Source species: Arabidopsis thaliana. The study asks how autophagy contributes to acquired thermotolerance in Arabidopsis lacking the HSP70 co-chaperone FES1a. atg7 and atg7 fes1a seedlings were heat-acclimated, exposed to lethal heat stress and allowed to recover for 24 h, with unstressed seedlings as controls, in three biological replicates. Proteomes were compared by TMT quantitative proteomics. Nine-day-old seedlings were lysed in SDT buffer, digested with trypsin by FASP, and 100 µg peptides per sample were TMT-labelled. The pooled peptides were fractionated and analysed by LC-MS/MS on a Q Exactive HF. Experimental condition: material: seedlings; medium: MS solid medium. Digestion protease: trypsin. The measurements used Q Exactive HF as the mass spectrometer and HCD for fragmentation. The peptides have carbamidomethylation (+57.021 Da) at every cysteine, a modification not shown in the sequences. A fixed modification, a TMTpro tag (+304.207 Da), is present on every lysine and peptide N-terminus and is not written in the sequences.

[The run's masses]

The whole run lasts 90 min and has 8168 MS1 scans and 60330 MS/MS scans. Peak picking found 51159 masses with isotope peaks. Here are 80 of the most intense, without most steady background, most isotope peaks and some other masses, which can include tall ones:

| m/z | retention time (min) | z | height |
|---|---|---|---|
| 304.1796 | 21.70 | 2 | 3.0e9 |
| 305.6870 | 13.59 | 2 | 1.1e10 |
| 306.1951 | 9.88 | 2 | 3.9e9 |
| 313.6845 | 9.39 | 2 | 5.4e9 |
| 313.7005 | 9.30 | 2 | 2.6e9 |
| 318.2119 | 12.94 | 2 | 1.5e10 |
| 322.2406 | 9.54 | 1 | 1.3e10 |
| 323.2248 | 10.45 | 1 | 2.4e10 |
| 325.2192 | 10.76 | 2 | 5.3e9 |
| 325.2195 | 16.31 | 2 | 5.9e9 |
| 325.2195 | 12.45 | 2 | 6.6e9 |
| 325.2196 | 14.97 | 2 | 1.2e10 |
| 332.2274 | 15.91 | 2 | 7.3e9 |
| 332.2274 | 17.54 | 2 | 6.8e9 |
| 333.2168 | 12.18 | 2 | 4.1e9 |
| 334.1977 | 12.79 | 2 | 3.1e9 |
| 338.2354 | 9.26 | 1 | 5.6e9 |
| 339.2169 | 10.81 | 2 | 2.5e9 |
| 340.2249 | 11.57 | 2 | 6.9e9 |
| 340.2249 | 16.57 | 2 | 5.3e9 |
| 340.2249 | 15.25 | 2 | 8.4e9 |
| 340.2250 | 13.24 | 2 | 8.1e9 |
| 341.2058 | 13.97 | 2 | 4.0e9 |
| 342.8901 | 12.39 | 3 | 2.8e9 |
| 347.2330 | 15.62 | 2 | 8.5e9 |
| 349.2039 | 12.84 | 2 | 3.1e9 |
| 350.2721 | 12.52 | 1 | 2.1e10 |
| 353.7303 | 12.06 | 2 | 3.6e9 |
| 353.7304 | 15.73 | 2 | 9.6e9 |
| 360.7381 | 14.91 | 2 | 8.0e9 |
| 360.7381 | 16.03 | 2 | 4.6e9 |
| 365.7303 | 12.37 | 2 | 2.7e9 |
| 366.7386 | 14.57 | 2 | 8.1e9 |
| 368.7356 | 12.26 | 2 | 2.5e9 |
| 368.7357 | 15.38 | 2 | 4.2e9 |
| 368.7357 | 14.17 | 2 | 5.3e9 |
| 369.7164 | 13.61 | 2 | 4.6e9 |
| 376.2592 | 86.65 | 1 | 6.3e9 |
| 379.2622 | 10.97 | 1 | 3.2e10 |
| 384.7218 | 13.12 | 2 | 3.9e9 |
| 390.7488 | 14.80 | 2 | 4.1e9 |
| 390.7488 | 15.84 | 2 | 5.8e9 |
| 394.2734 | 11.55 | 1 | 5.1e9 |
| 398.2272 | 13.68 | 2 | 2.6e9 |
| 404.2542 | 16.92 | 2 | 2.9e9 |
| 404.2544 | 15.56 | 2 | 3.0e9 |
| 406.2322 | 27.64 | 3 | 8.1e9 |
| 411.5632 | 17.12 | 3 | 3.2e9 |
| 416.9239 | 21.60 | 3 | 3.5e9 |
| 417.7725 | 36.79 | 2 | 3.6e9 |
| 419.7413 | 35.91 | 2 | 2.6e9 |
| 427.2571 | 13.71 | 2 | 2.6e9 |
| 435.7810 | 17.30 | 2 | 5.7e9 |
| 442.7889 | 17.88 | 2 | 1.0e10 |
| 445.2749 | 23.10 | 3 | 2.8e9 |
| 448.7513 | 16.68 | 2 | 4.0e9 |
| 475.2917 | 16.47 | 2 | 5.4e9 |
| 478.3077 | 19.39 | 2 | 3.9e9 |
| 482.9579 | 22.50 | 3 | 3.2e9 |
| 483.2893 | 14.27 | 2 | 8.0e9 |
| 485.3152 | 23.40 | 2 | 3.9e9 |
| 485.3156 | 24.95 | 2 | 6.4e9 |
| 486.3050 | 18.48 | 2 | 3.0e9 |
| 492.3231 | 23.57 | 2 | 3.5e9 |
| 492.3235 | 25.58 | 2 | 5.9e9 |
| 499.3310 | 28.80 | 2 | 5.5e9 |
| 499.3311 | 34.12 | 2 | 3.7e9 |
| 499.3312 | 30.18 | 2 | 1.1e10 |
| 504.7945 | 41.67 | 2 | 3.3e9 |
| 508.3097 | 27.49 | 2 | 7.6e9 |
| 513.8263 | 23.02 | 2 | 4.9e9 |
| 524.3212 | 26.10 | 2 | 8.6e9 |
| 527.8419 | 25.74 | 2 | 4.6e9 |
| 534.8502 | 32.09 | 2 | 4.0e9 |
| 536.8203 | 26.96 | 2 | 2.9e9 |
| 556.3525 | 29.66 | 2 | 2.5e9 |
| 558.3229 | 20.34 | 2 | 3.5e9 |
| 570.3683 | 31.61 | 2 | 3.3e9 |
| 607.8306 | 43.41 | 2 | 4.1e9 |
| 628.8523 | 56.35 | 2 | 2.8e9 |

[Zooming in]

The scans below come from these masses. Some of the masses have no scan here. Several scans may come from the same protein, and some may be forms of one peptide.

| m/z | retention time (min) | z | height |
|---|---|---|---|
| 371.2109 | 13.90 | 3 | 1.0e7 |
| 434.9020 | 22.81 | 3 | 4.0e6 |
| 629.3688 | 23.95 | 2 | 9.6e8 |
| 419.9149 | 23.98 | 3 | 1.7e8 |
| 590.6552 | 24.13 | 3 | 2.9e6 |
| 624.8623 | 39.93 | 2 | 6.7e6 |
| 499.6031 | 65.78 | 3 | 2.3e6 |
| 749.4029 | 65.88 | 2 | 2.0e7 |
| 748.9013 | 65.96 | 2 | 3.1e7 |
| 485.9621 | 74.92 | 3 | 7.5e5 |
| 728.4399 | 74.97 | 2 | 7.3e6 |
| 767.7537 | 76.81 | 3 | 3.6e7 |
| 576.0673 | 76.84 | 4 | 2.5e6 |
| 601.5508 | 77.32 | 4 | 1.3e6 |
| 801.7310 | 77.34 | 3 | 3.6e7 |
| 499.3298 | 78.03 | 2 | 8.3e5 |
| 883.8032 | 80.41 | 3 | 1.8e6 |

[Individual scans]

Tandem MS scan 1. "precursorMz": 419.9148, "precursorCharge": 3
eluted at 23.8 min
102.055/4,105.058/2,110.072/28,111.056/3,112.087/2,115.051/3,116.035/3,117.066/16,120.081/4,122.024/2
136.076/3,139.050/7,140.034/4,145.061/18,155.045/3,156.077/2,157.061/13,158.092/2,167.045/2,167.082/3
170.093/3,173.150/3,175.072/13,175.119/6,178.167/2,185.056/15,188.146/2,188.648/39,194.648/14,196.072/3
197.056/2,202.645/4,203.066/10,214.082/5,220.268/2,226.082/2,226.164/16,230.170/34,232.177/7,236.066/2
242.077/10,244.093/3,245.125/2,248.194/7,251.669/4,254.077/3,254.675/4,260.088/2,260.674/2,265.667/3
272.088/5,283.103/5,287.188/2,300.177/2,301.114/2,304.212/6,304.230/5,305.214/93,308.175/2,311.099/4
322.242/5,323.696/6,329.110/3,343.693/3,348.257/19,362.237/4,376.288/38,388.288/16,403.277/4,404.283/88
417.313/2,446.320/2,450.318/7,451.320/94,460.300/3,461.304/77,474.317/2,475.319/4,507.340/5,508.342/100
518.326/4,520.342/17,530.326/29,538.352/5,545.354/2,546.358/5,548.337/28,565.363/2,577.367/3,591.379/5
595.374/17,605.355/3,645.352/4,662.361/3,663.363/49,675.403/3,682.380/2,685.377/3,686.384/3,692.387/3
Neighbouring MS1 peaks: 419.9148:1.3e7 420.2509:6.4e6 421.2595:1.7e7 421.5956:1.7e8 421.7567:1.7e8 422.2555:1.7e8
Interpreted peaks: 451.320 = y(1) | 226.164 = y(1)++ | 508.342 = y(2) | 254.675 = y(2)++ | 595.374 = y(3) | 404.283 = b(1) | 461.304 = b(2) | 548.337 = b(3) | 663.363 = b(4) | 577.367 = y(3)-H2O | 692.387 = y(4)-H2O | 530.326 = b(3)-H2O | 645.352 = b(4)-H2O | 376.288 = a(1) | 520.342 = a(3) | 117.066 = internal GS-CO | 145.061 = internal GS | 175.072 = internal SD-CO | 185.056 = internal SD-H2O | 203.066 = internal SD | 242.077 = internal GSD-H2O | 260.088 = internal GSD | 305.214 = intact tag
Top hit: VGSDSGK
ID confidence: near certain, 99%

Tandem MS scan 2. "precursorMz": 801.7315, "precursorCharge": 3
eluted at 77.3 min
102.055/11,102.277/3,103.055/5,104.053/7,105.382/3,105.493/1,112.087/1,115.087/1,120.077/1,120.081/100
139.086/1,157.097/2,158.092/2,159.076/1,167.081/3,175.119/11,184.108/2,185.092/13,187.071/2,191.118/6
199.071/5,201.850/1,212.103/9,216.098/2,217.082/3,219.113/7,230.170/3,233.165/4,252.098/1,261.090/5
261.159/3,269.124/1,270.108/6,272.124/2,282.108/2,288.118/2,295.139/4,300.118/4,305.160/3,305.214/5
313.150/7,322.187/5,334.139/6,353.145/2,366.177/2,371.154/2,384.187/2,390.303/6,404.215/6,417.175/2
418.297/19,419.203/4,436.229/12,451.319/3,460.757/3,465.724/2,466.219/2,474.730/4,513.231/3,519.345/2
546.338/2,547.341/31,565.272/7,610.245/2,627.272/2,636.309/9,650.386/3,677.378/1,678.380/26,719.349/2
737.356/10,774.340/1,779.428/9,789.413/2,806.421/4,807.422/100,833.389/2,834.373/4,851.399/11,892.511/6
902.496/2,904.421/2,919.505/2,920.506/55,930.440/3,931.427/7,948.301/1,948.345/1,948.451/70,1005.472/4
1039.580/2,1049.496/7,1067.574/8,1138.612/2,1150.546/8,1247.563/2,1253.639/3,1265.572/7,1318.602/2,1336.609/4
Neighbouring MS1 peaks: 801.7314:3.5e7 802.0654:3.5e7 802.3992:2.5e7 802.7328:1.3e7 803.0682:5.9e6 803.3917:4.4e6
Interpreted peaks: 175.119 = y(1) | 322.187 = y(2) | 436.229 = y(3) | 565.272 = y(4) | 636.309 = y(5) | 737.356 = y(6) | 851.399 = y(7) | 948.451 = y(8) | 474.730 = y(8)++ | 1049.496 = y(9) | 1150.546 = y(10) | 1265.572 = y(11) | 1336.609 = y(12) | 418.297 = b(1) | 547.341 = b(2) | 678.380 = b(3) | 807.422 = b(4) | 920.506 = b(5) | 1067.574 = b(6) | 1138.612 = b(7) | 1253.639 = b(8) | 158.092 = y(1)-NH3 | 305.160 = y(2)-NH3 | 419.203 = y(3)-NH3 | 719.349 = y(6)-H2O | 833.389 = y(7)-H2O | 834.373 = y(7)-NH3 | 930.440 = y(8)-H2O | 931.427 = y(8)-NH3 | 465.724 = y(8)-H2O++ | 466.219 = y(8)-NH3++ | 1247.563 = y(11)-H2O | 1318.602 = y(12)-H2O | 789.413 = b(4)-H2O | 902.496 = b(5)-H2O | 390.303 = a(1) | 519.345 = a(2) | 650.386 = a(3) | 779.428 = a(4) | 892.511 = a(5) | 1039.580 = a(6) | 159.076 = internal AD-CO | 184.108 = internal PN-CO | 187.071 = internal AD | 191.118 = internal FA-CO | 199.071 = internal DT-H2O | 212.103 = internal PN | 216.098 = internal NT | 217.082 = internal DT | 219.113 = internal FA | 233.165 = internal LF-CO | 261.090 = internal EM | 261.159 = internal LF | 270.108 = internal ADT-H2O | 288.118 = internal ADT | 295.139 = internal TPN-H2O | 313.150 = internal TPN | 334.139 = internal FAD | 384.187 = internal PNTA | 513.231 = internal PNTAE | 627.272 = internal PNTAEN | 102.055 = imm(E) | 104.053 = imm(M) | 112.087 = imm(R-NH3) | 120.081 = imm(F) | 305.214 = intact tag
Top hit: IEMELFADTTPNTAENFR
ID confidence: near certain, 99%

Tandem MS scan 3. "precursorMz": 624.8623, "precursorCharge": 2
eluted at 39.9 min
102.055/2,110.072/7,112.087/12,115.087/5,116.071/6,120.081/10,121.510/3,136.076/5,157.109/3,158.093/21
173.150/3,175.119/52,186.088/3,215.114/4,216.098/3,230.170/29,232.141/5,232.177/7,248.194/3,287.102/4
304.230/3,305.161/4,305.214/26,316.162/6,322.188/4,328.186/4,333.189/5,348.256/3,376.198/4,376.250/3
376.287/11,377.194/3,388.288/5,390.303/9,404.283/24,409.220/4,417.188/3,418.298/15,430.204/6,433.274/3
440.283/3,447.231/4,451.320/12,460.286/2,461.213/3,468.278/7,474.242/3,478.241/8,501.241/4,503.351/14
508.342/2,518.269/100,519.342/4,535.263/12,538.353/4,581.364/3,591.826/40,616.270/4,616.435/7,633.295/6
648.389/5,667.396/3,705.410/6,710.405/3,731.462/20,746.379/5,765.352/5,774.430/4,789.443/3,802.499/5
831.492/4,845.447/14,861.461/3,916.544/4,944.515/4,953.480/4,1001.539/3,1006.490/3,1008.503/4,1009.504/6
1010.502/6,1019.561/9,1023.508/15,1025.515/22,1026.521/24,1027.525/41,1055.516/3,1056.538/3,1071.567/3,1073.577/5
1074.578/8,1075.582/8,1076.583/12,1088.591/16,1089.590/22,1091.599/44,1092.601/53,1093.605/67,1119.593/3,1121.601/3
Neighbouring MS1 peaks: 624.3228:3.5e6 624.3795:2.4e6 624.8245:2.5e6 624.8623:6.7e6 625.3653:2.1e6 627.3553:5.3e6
Interpreted peaks: 175.119 = y(1) | 232.141 = y(2) | 333.189 = y(3) | 447.231 = y(4) | 518.269 = y(5) | 633.295 = y(6) | 746.379 = y(7) | 845.447 = y(8) | 404.283 = b(1) | 503.351 = b(2) | 616.435 = b(3) | 731.462 = b(4) | 802.499 = b(5) | 916.544 = b(6) | 157.109 = y(1)-H2O | 158.093 = y(1)-NH3 | 215.114 = y(2)-NH3 | 316.162 = y(3)-NH3 | 430.204 = y(4)-NH3 | 501.241 = y(5)-NH3 | 616.270 = y(6)-NH3 | 376.287 = a(1) | 328.186 = internal VLD | 112.087 = imm(R-NH3) | 305.214 = intact tag
Top hit: VVLDANTGR
ID confidence: near certain, 99%

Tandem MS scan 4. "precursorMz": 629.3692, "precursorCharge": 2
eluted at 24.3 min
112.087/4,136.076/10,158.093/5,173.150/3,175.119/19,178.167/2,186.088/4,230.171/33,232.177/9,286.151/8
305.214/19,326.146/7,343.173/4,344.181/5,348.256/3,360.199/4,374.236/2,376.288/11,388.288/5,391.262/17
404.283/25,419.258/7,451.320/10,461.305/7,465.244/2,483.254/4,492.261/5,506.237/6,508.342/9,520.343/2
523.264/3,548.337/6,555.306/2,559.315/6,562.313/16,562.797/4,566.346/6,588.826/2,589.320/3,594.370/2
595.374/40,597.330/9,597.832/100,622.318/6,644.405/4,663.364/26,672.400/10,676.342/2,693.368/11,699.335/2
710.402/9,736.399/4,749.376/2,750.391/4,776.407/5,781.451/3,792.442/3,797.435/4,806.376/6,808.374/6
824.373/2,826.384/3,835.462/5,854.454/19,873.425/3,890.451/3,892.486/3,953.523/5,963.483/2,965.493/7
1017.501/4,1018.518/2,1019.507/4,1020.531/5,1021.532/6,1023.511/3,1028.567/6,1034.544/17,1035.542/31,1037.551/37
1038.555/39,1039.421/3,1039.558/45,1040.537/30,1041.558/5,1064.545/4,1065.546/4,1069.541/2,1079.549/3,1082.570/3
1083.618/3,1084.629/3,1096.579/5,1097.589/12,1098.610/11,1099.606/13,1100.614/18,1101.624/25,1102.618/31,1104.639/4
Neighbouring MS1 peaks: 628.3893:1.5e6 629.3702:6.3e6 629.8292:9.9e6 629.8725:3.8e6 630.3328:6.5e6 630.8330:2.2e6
Same neutral mass as scan 1, at another charge and at about the same time. Shared peaks include scan 1's b(1), b(2), b(3), b(4), y(1), y(2) and y(3).
Interpreted peaks: 451.320 = y(1) | 508.342 = y(2) | 595.374 = y(3) | 710.402 = y(4) | 797.435 = y(5) | 854.454 = y(6) | 404.283 = b(1) | 461.305 = b(2) | 548.337 = b(3) | 663.364 = b(4) | 750.391 = b(5) | 693.368 = y(4)-NH3 | 376.288 = a(1) | 520.343 = a(3) | 305.214 = intact tag
Top hit: VGSDSGK
ID confidence: near certain, 99%

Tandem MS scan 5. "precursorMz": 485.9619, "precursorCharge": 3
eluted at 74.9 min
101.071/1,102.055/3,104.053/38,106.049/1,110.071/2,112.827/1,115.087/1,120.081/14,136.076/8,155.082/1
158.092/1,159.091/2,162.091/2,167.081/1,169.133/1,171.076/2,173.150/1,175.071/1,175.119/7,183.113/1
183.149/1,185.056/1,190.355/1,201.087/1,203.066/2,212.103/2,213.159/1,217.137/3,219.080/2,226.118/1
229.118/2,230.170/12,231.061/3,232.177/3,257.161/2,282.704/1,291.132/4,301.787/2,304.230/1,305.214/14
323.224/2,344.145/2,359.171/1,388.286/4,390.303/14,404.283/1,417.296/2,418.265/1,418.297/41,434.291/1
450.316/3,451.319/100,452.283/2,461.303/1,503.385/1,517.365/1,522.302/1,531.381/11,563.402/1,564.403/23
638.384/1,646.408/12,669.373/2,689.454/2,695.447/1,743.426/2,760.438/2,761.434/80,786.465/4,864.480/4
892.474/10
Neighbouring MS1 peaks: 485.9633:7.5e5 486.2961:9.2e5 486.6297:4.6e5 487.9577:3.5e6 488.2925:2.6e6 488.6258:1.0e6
Interpreted peaks: 451.319 = y(1) | 564.403 = y(2) | 282.704 = y(2)++ | 695.447 = y(3) | 418.297 = b(1) | 531.381 = b(2) | 646.408 = b(3) | 761.434 = b(4) | 892.474 = b(5) | 434.291 = y(1)-NH3 | 743.426 = b(4)-H2O | 390.303 = a(1) | 503.385 = a(2) | 864.480 = a(5) | 203.066 = internal DD-CO | 229.118 = internal ID | 231.061 = internal DD | 344.145 = internal IDD | 104.053 = imm(M) | 305.214 = intact tag
Top hit: IIDDMIK
ID confidence: very likely, 95%

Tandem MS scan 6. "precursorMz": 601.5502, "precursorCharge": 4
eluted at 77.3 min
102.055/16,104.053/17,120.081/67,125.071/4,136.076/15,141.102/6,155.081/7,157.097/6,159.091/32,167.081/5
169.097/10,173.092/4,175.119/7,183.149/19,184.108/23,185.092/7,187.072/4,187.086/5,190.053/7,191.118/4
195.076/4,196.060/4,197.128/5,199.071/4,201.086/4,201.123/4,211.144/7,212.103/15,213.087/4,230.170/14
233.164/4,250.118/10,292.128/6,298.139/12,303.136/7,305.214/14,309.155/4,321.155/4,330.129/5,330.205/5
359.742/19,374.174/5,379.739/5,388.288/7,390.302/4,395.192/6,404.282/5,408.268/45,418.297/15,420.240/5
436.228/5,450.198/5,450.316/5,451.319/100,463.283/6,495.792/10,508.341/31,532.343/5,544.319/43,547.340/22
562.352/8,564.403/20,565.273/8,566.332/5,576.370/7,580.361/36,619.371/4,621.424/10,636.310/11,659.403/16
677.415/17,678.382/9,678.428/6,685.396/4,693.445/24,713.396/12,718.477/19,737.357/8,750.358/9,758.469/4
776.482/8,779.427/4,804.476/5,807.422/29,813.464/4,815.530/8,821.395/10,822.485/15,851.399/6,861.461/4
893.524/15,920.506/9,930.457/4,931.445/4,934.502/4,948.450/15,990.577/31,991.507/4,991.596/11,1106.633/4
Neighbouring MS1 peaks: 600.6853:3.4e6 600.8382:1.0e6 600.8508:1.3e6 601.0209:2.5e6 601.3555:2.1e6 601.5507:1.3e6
The same neutral mass as scan 2, at another charge and at about the same time. Shared peaks include scan 2's b(5), y(1), y(3), y(4), y(5), y(6), y(7) and y(8).
Interpreted peaks: 175.119 = y(1) | 436.228 = y(3) | 565.273 = y(4) | 636.310 = y(5) | 737.357 = y(6) | 851.399 = y(7) | 948.450 = y(8) | 418.297 = b(1) | 547.340 = b(2) | 678.382 = b(3) | 807.422 = b(4) | 920.506 = b(5) | 390.302 = a(1) | 779.427 = a(4) | 374.174 = internal MEL | 102.055 = imm(E) | 104.053 = imm(M) | 120.081 = imm(F) | 305.214 = intact tag
Top hit: IEMELFADTTPNTAENFR
ID confidence: near certain, 99%
Probable second peptide in the scan: SALTVVDDMIK [z=3] - 451.319 = y(1) | 463.283 = b(2) | 564.403 = y(2) | 576.370 = b(3) | 677.415 = b(4) | 776.482 = b(5) | 990.577 = b(7)

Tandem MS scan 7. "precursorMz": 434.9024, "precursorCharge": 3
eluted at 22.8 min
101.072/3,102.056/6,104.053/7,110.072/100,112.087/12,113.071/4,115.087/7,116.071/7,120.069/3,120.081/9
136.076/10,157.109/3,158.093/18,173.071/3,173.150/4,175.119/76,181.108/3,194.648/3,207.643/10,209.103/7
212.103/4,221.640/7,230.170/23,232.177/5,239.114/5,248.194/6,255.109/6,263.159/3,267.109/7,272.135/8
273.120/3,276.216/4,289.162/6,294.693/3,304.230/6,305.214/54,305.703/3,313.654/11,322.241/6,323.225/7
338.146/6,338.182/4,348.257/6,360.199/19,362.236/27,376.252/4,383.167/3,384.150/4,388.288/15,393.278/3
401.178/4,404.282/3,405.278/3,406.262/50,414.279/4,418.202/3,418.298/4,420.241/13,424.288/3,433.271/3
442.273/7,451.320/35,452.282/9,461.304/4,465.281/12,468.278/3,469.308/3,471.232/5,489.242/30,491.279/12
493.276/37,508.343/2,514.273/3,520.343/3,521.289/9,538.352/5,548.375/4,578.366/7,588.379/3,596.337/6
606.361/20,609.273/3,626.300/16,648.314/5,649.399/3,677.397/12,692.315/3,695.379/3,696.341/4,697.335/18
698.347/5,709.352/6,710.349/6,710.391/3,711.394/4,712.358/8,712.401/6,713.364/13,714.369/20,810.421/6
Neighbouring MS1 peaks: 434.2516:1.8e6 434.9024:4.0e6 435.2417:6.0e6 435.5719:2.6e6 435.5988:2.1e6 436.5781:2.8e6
Interpreted peaks: 175.119 = y(1) | 289.162 = y(2) | 360.199 = y(3) | 489.242 = y(4) | 626.300 = y(5) | 313.654 = y(5)++ | 697.335 = y(6) | 810.421 = y(7) | 471.232 = y(8)++ | 362.236 = b(1) | 493.276 = b(2) | 606.361 = b(3) | 677.397 = b(4) | 157.109 = y(1)-H2O | 158.093 = y(1)-NH3 | 272.135 = y(2)-NH3 | 609.273 = y(5)-NH3 | 465.281 = a(2) | 578.366 = a(3) | 649.399 = a(4) | 181.108 = internal AH-CO | 209.103 = internal AH | 239.114 = internal HE-CO | 267.109 = internal HE | 338.146 = internal AHE | 102.056 = imm(E) | 104.053 = imm(M) | 110.072 = imm(H) | 112.087 = imm(R-NH3) | 305.214 = intact tag
Top hit: GMLAHEANR
ID confidence: near certain, 99%

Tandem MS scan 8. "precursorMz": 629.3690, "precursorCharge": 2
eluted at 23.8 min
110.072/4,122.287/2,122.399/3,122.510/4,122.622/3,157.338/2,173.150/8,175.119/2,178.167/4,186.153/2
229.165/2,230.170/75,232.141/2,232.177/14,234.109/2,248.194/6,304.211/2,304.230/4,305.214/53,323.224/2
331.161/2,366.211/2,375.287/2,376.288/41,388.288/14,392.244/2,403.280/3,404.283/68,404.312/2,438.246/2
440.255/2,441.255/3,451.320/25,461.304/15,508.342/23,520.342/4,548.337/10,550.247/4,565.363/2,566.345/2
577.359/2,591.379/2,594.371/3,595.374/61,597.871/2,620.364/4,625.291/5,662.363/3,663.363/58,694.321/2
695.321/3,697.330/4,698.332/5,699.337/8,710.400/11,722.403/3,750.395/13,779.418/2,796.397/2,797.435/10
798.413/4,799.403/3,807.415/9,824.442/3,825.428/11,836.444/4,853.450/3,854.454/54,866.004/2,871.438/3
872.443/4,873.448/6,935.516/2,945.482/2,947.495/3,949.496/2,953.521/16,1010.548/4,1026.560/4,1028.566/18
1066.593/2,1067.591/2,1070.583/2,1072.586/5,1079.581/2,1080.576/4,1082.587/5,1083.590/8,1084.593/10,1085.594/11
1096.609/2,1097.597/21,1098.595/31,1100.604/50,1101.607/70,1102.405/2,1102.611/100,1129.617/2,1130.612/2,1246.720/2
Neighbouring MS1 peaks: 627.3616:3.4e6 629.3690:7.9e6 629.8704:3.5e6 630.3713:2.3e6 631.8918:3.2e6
Same precursor as scan 4. The peaks in common include that scan's b(4), b(5), y(1), y(2), y(3), y(4), y(5) and y(6).
Interpreted peaks: 451.320 = y(1) | 508.342 = y(2) | 595.374 = y(3) | 710.400 = y(4) | 797.435 = y(5) | 854.454 = y(6) | 404.283 = b(1) | 461.304 = b(2) | 548.337 = b(3) | 663.363 = b(4) | 750.395 = b(5) | 807.415 = b(6) | 577.359 = y(3)-H2O | 779.418 = y(5)-H2O | 836.444 = y(6)-H2O | 376.288 = a(1) | 520.342 = a(3) | 722.403 = a(5) | 620.364 = prec-H2O++ | 305.214 = intact tag
Top hit: VGSDSGK
ID confidence: near certain, 99%

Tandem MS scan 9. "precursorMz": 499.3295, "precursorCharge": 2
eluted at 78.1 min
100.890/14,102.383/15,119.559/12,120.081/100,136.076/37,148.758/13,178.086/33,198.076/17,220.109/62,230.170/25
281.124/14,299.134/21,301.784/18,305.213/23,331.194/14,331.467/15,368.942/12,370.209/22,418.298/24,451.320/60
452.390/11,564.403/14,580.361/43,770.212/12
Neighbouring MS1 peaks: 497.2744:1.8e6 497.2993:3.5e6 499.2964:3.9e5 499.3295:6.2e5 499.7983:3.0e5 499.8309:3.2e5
Interpreted peaks: -
Top hit: not identified

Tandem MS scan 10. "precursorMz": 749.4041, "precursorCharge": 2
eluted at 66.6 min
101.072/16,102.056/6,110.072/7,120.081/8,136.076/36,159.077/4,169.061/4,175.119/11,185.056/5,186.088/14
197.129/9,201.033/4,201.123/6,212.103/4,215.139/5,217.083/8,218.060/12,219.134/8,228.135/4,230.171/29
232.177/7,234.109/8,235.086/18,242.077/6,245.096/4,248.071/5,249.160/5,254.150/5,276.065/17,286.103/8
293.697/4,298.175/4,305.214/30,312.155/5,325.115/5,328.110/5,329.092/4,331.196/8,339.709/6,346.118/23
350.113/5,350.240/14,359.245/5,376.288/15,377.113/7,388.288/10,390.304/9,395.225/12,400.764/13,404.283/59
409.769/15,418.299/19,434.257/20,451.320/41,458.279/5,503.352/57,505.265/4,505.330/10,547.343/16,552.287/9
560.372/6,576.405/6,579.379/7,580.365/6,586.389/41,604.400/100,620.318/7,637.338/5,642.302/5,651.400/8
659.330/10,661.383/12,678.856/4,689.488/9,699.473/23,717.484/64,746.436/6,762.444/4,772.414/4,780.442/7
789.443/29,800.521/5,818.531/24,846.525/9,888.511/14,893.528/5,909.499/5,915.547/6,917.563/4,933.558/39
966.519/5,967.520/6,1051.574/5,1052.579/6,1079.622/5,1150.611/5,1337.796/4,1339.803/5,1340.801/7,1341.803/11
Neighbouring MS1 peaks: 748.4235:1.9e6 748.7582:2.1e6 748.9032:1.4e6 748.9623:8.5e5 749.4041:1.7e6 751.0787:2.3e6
Interpreted peaks: 219.134 = y(2) | 404.283 = b(1) | 503.352 = b(2) | 604.400 = b(3) | 717.484 = b(4) | 818.531 = b(5) | 933.558 = b(6) | 1150.611 = b(8) | 201.123 = y(2)-H2O | 586.389 = b(3)-H2O | 699.473 = b(4)-H2O | 800.521 = b(5)-H2O | 915.547 = b(6)-H2O | 376.288 = a(1) | 576.405 = a(3) | 689.488 = a(4) | 346.118 = internal CGQ | 377.113 = internal TDC | 101.072 = imm(Q) | 305.214 = intact tag
Top hit: VVTITDCGQLS as its M+1 isotope
ID confidence: near certain, 99%

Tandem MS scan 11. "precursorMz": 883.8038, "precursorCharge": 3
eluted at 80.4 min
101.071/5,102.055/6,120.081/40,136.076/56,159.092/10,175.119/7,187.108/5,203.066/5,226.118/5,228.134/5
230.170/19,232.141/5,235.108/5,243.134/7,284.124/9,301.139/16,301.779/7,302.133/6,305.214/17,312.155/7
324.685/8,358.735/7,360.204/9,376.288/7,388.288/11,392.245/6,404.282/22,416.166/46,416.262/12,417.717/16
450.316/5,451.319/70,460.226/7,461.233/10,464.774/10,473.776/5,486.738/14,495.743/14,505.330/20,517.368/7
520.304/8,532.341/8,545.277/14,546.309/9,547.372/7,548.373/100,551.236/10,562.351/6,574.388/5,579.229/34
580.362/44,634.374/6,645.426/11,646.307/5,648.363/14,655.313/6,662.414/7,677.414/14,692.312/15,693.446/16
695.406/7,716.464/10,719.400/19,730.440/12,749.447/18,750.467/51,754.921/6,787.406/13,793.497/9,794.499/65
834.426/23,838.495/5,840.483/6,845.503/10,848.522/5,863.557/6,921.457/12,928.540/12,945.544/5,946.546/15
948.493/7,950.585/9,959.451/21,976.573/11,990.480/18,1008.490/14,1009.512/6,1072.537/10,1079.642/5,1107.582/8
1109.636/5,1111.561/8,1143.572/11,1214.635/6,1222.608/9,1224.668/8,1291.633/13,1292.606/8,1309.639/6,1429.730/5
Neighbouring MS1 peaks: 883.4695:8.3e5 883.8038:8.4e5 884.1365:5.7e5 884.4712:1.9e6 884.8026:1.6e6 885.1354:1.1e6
Interpreted peaks: 451.319 = y(1) | 580.362 = y(2) | 693.446 = y(3) | 750.467 = y(4) | 863.557 = y(5) | 950.585 = y(6) | 392.245 = b(1) | 520.304 = b(2) | 648.363 = b(3) | 719.400 = b(4) | 834.426 = b(5) | 921.457 = b(6) | 1008.490 = b(7) | 562.351 = y(2)-H2O | 990.480 = b(7)-H2O | 284.124 = internal SVD-H2O | 302.133 = internal SVD | 101.071 = imm(Q) | 102.055 = imm(E) | 120.081 = imm(F) | 305.214 = intact tag
Top hit: SQQADSSVDSFLESLGLEK as its M+1 isotope
ID confidence: near certain, 99%

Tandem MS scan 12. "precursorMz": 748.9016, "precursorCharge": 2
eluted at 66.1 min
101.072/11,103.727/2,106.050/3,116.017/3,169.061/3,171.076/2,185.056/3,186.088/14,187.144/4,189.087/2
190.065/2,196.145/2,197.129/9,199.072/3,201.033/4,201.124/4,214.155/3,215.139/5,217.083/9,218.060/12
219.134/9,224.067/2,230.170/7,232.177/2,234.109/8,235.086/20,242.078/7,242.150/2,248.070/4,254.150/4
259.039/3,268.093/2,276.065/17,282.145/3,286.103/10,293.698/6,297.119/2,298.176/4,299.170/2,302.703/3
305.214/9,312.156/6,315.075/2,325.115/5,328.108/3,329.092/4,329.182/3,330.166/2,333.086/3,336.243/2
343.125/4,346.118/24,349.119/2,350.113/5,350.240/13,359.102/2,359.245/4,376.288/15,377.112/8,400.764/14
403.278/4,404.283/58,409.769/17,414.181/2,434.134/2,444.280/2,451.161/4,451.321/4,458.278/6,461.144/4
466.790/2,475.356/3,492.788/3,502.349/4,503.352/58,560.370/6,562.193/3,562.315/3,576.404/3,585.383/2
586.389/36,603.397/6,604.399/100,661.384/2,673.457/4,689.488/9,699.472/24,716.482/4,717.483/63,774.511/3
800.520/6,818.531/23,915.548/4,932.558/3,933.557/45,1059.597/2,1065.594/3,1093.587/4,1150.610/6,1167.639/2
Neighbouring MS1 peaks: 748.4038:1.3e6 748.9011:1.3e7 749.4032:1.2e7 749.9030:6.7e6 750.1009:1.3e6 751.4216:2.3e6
Interpreted peaks: 106.050 = y(1) | 219.134 = y(2) | 404.283 = b(1) | 503.352 = b(2) | 604.399 = b(3) | 717.483 = b(4) | 818.531 = b(5) | 933.557 = b(6) | 1093.587 = b(7) | 1150.610 = b(8) | 201.124 = y(2)-H2O | 329.182 = y(3)-H2O | 330.166 = y(3)-NH3 | 586.389 = b(3)-H2O | 699.472 = b(4)-H2O | 800.520 = b(5)-H2O | 915.548 = b(6)-H2O | 376.288 = a(1) | 475.356 = a(2) | 576.404 = a(3) | 689.488 = a(4) | 1065.594 = a(7) | 186.088 = internal GQ | 187.144 = internal TI-CO | 189.087 = internal TD-CO | 190.065 = internal CG-CO | 197.129 = internal TI-H2O | 199.072 = internal TD-H2O | 214.155 = internal QL-CO | 215.139 = internal TI | 217.083 = internal TD | 218.060 = internal CG | 242.150 = internal QL | 248.070 = internal DC-CO | 276.065 = internal DC | 299.170 = internal GQL | 333.086 = internal DCG | 346.118 = internal CGQ | 359.102 = internal TDC-H2O | 377.112 = internal TDC | 434.134 = internal TDCG | 461.144 = internal DCGQ | 101.072 = imm(Q) | 305.214 = intact tag
Top hit: VVTITDCGQLS
ID confidence: near certain, 99%

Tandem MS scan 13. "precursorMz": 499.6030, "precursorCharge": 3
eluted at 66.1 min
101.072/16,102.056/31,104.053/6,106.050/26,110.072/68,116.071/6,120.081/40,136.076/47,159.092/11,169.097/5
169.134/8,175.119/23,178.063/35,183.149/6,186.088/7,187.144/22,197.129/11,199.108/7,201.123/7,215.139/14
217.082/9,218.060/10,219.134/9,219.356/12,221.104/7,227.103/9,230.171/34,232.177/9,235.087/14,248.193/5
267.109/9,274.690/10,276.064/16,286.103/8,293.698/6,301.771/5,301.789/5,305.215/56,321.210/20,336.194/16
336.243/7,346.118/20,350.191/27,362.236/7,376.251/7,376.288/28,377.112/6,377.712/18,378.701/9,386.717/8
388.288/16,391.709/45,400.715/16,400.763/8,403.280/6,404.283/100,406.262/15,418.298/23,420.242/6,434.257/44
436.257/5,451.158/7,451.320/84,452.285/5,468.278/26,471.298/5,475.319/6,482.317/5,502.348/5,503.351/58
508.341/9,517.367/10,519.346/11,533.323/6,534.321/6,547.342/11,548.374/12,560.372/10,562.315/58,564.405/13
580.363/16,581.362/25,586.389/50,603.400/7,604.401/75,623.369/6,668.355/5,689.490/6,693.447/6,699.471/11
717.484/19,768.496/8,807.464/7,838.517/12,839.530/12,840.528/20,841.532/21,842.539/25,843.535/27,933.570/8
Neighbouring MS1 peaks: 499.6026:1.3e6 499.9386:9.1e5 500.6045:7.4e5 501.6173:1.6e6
The same neutral mass as scan 12, in a different charge state and at about the same time. Recurring here: scan 12's b(1), b(2), b(3), b(4), y(1) and y(2).
Interpreted peaks: 106.050 = y(1) | 219.134 = y(2) | 404.283 = b(1) | 503.351 = b(2) | 604.401 = b(3) | 717.484 = b(4) | 201.123 = y(2)-H2O | 586.389 = b(3)-H2O | 699.471 = b(4)-H2O | 376.288 = a(1) | 689.490 = a(4) | 346.118 = internal CGQ | 377.112 = internal TDC | 101.072 = imm(Q) | 305.215 = intact tag
Top hit: VVTITDCGQLS
ID confidence: near certain, 99%

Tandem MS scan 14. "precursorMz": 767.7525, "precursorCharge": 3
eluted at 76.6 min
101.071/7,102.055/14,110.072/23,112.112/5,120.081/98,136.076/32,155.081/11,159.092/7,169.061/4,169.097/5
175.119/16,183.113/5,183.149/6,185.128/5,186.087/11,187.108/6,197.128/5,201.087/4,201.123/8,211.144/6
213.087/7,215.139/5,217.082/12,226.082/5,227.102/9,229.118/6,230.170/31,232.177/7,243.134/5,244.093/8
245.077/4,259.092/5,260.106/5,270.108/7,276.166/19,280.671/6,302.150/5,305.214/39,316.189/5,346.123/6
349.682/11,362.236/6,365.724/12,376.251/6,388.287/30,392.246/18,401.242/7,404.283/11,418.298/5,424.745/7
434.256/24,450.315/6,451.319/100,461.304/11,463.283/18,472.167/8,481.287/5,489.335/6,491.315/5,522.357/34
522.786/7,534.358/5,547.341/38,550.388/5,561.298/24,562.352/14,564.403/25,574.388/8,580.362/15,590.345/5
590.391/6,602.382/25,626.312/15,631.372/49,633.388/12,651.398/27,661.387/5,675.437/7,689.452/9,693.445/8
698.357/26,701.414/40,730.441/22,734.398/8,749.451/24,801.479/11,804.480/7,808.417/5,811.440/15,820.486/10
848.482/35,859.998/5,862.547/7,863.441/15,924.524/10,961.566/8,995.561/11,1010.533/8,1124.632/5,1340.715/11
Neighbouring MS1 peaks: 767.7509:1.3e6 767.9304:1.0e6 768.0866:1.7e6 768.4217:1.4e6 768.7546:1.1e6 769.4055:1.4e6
Interpreted peaks: 175.119 = y(1) | 276.166 = y(2) | 561.298 = y(5) | 698.357 = y(6) | 349.682 = y(6)++ | 811.440 = y(7) | 924.524 = y(8) | 995.561 = y(9) | 434.256 = b(1) | 547.341 = b(2) | 701.414 = b(4) | 848.482 = b(5) | 961.566 = b(6) | 820.486 = a(5) | 302.150 = internal PGF | 346.123 = internal SEE | 102.055 = imm(E) | 110.072 = imm(H) | 120.081 = imm(F) | 305.214 = intact tag
Top hit: ELPGFISEEALLHGVETR
ID confidence: near certain, 99%

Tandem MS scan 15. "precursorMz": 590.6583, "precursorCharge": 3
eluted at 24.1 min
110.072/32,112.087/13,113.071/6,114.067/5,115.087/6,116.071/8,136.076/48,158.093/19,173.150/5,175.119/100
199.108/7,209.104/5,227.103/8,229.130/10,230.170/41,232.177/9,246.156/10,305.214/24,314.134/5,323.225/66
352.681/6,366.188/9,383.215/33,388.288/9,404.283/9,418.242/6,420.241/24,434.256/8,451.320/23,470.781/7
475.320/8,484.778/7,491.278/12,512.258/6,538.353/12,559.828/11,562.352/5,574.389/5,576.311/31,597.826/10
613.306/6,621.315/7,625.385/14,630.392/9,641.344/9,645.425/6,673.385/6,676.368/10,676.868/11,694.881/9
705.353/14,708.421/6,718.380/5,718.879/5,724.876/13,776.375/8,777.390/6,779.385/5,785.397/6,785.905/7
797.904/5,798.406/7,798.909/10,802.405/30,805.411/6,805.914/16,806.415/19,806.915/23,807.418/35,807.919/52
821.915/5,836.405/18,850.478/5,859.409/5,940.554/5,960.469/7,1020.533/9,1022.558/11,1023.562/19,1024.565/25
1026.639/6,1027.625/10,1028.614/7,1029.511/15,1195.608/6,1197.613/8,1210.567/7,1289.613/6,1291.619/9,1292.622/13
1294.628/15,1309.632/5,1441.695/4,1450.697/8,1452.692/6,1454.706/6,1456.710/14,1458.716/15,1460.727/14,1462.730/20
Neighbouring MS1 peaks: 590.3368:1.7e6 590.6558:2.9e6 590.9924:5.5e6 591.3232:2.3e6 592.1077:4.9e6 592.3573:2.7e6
Interpreted peaks: 175.119 = y(1) | 246.156 = y(2) | 418.242 = y(4) | 576.311 = y(6) | 705.353 = y(7) | 802.405 = y(8) | 960.469 = y(10) | 1210.567 = y(12) | 1309.632 = y(13) | 434.256 = b(5)++ | 484.778 = b(6)++ | 597.826 = b(8)++ | 641.344 = b(9)++ | 158.093 = y(1)-NH3 | 229.130 = y(2)-NH3 | 1291.619 = y(13)-H2O | 1292.622 = y(13)-NH3 | 630.392 = b(3)-NH3 | 850.478 = b(5)-NH3 | 718.380 = b(11)-H2O++ | 314.134 = internal PES | 112.087 = imm(R-NH3) | 136.076 = imm(Y) | 305.214 = intact tag | 718.879 = b(11)-H2O++ M+1
Top hit: RVSYGTPESATAAR
ID confidence: very likely, 90%

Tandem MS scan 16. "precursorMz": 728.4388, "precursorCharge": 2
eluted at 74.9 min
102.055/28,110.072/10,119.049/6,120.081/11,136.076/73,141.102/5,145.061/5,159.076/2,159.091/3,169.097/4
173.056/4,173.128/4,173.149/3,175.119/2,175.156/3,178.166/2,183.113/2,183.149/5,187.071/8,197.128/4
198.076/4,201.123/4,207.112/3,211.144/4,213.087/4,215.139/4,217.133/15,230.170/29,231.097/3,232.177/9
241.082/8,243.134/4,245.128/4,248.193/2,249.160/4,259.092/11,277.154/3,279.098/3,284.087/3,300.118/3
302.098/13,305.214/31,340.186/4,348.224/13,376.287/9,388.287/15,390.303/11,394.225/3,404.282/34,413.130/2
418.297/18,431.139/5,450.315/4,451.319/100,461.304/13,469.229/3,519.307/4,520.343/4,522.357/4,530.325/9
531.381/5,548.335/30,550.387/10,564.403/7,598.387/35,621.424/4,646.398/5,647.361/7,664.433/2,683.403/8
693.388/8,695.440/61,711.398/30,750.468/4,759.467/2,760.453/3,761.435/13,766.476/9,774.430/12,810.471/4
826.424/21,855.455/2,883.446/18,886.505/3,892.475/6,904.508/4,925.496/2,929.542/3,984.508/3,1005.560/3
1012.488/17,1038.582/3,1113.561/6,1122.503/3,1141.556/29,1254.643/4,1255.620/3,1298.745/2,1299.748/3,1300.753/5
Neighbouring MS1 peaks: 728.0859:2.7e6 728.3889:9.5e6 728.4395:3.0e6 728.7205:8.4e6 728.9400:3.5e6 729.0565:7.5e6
The same neutral mass as scan 5, at another charge and at about the same time. The peaks in common include scan 5's b(1), b(2), b(4), b(5), y(1), y(2) and y(3).
Interpreted peaks: 451.319 = y(1) | 564.403 = y(2) | 695.440 = y(3) | 810.471 = y(4) | 925.496 = y(5) | 1038.582 = y(6) | 418.297 = b(1) | 531.381 = b(2) | 761.435 = b(4) | 892.475 = b(5) | 1005.560 = b(6) | 390.303 = a(1) | 305.214 = intact tag
Top hit: IIDDMIK
ID confidence: near certain, 99%

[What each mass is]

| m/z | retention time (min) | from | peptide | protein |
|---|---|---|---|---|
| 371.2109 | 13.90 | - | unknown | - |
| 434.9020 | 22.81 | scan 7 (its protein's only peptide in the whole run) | GMLAHEANR | Uncharacterized protein (A0A5S9XTY8) (rests on one peptide) |
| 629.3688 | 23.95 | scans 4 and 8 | VGSDSGK | CYP18-4 |
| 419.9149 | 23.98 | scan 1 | VGSDSGK | CYP18-4 |
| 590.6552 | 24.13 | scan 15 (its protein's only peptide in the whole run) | RVSYGTPESATAAR | BSL2 (or a close relative) (rests on one peptide) |
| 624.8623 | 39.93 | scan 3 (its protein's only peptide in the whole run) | VVLDANTGR | RBP47C' (or a close relative) (rests on one peptide) |
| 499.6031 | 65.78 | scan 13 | VVTITDCGQLS | CYP18-4 |
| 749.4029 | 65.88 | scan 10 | VVTITDCGQLS as its M+1 isotope | CYP18-4 |
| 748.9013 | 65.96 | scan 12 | VVTITDCGQLS | CYP18-4 |
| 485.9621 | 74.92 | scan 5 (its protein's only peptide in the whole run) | IIDDMIK | PDF1A (rests on one peptide) |
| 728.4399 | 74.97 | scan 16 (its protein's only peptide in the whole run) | IIDDMIK | PDF1A (rests on one peptide) |
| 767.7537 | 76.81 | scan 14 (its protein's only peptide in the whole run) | ELPGFISEEALLHGVETR | hypothetical protein (A0A7G2F241) (rests on one peptide) |
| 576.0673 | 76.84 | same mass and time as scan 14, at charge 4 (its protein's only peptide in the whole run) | ELPGFISEEALLHGVETR | hypothetical protein (A0A7G2F241) (rests on one peptide) |
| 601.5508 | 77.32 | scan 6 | IEMELFADTTPNTAENFR | CYP18-4 |
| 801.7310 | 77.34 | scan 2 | IEMELFADTTPNTAENFR | CYP18-4 |
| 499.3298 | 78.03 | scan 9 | unknown | - |
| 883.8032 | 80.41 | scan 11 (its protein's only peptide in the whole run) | SQQADSSVDSFLESLGLEK as its M+1 isotope | hypothetical protein (A0A384KNS6) (rests on one peptide) |

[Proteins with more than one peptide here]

- Scans 1, 2, 4, 6, 8, 10, 12 and 13: 3 peptides of Peptidyl-prolyl cis-trans isomerase CYP18-4 (CYP18-4, Q42406). These scans cover residues 20-37, 152-158 and 162-172 of its 172 residues.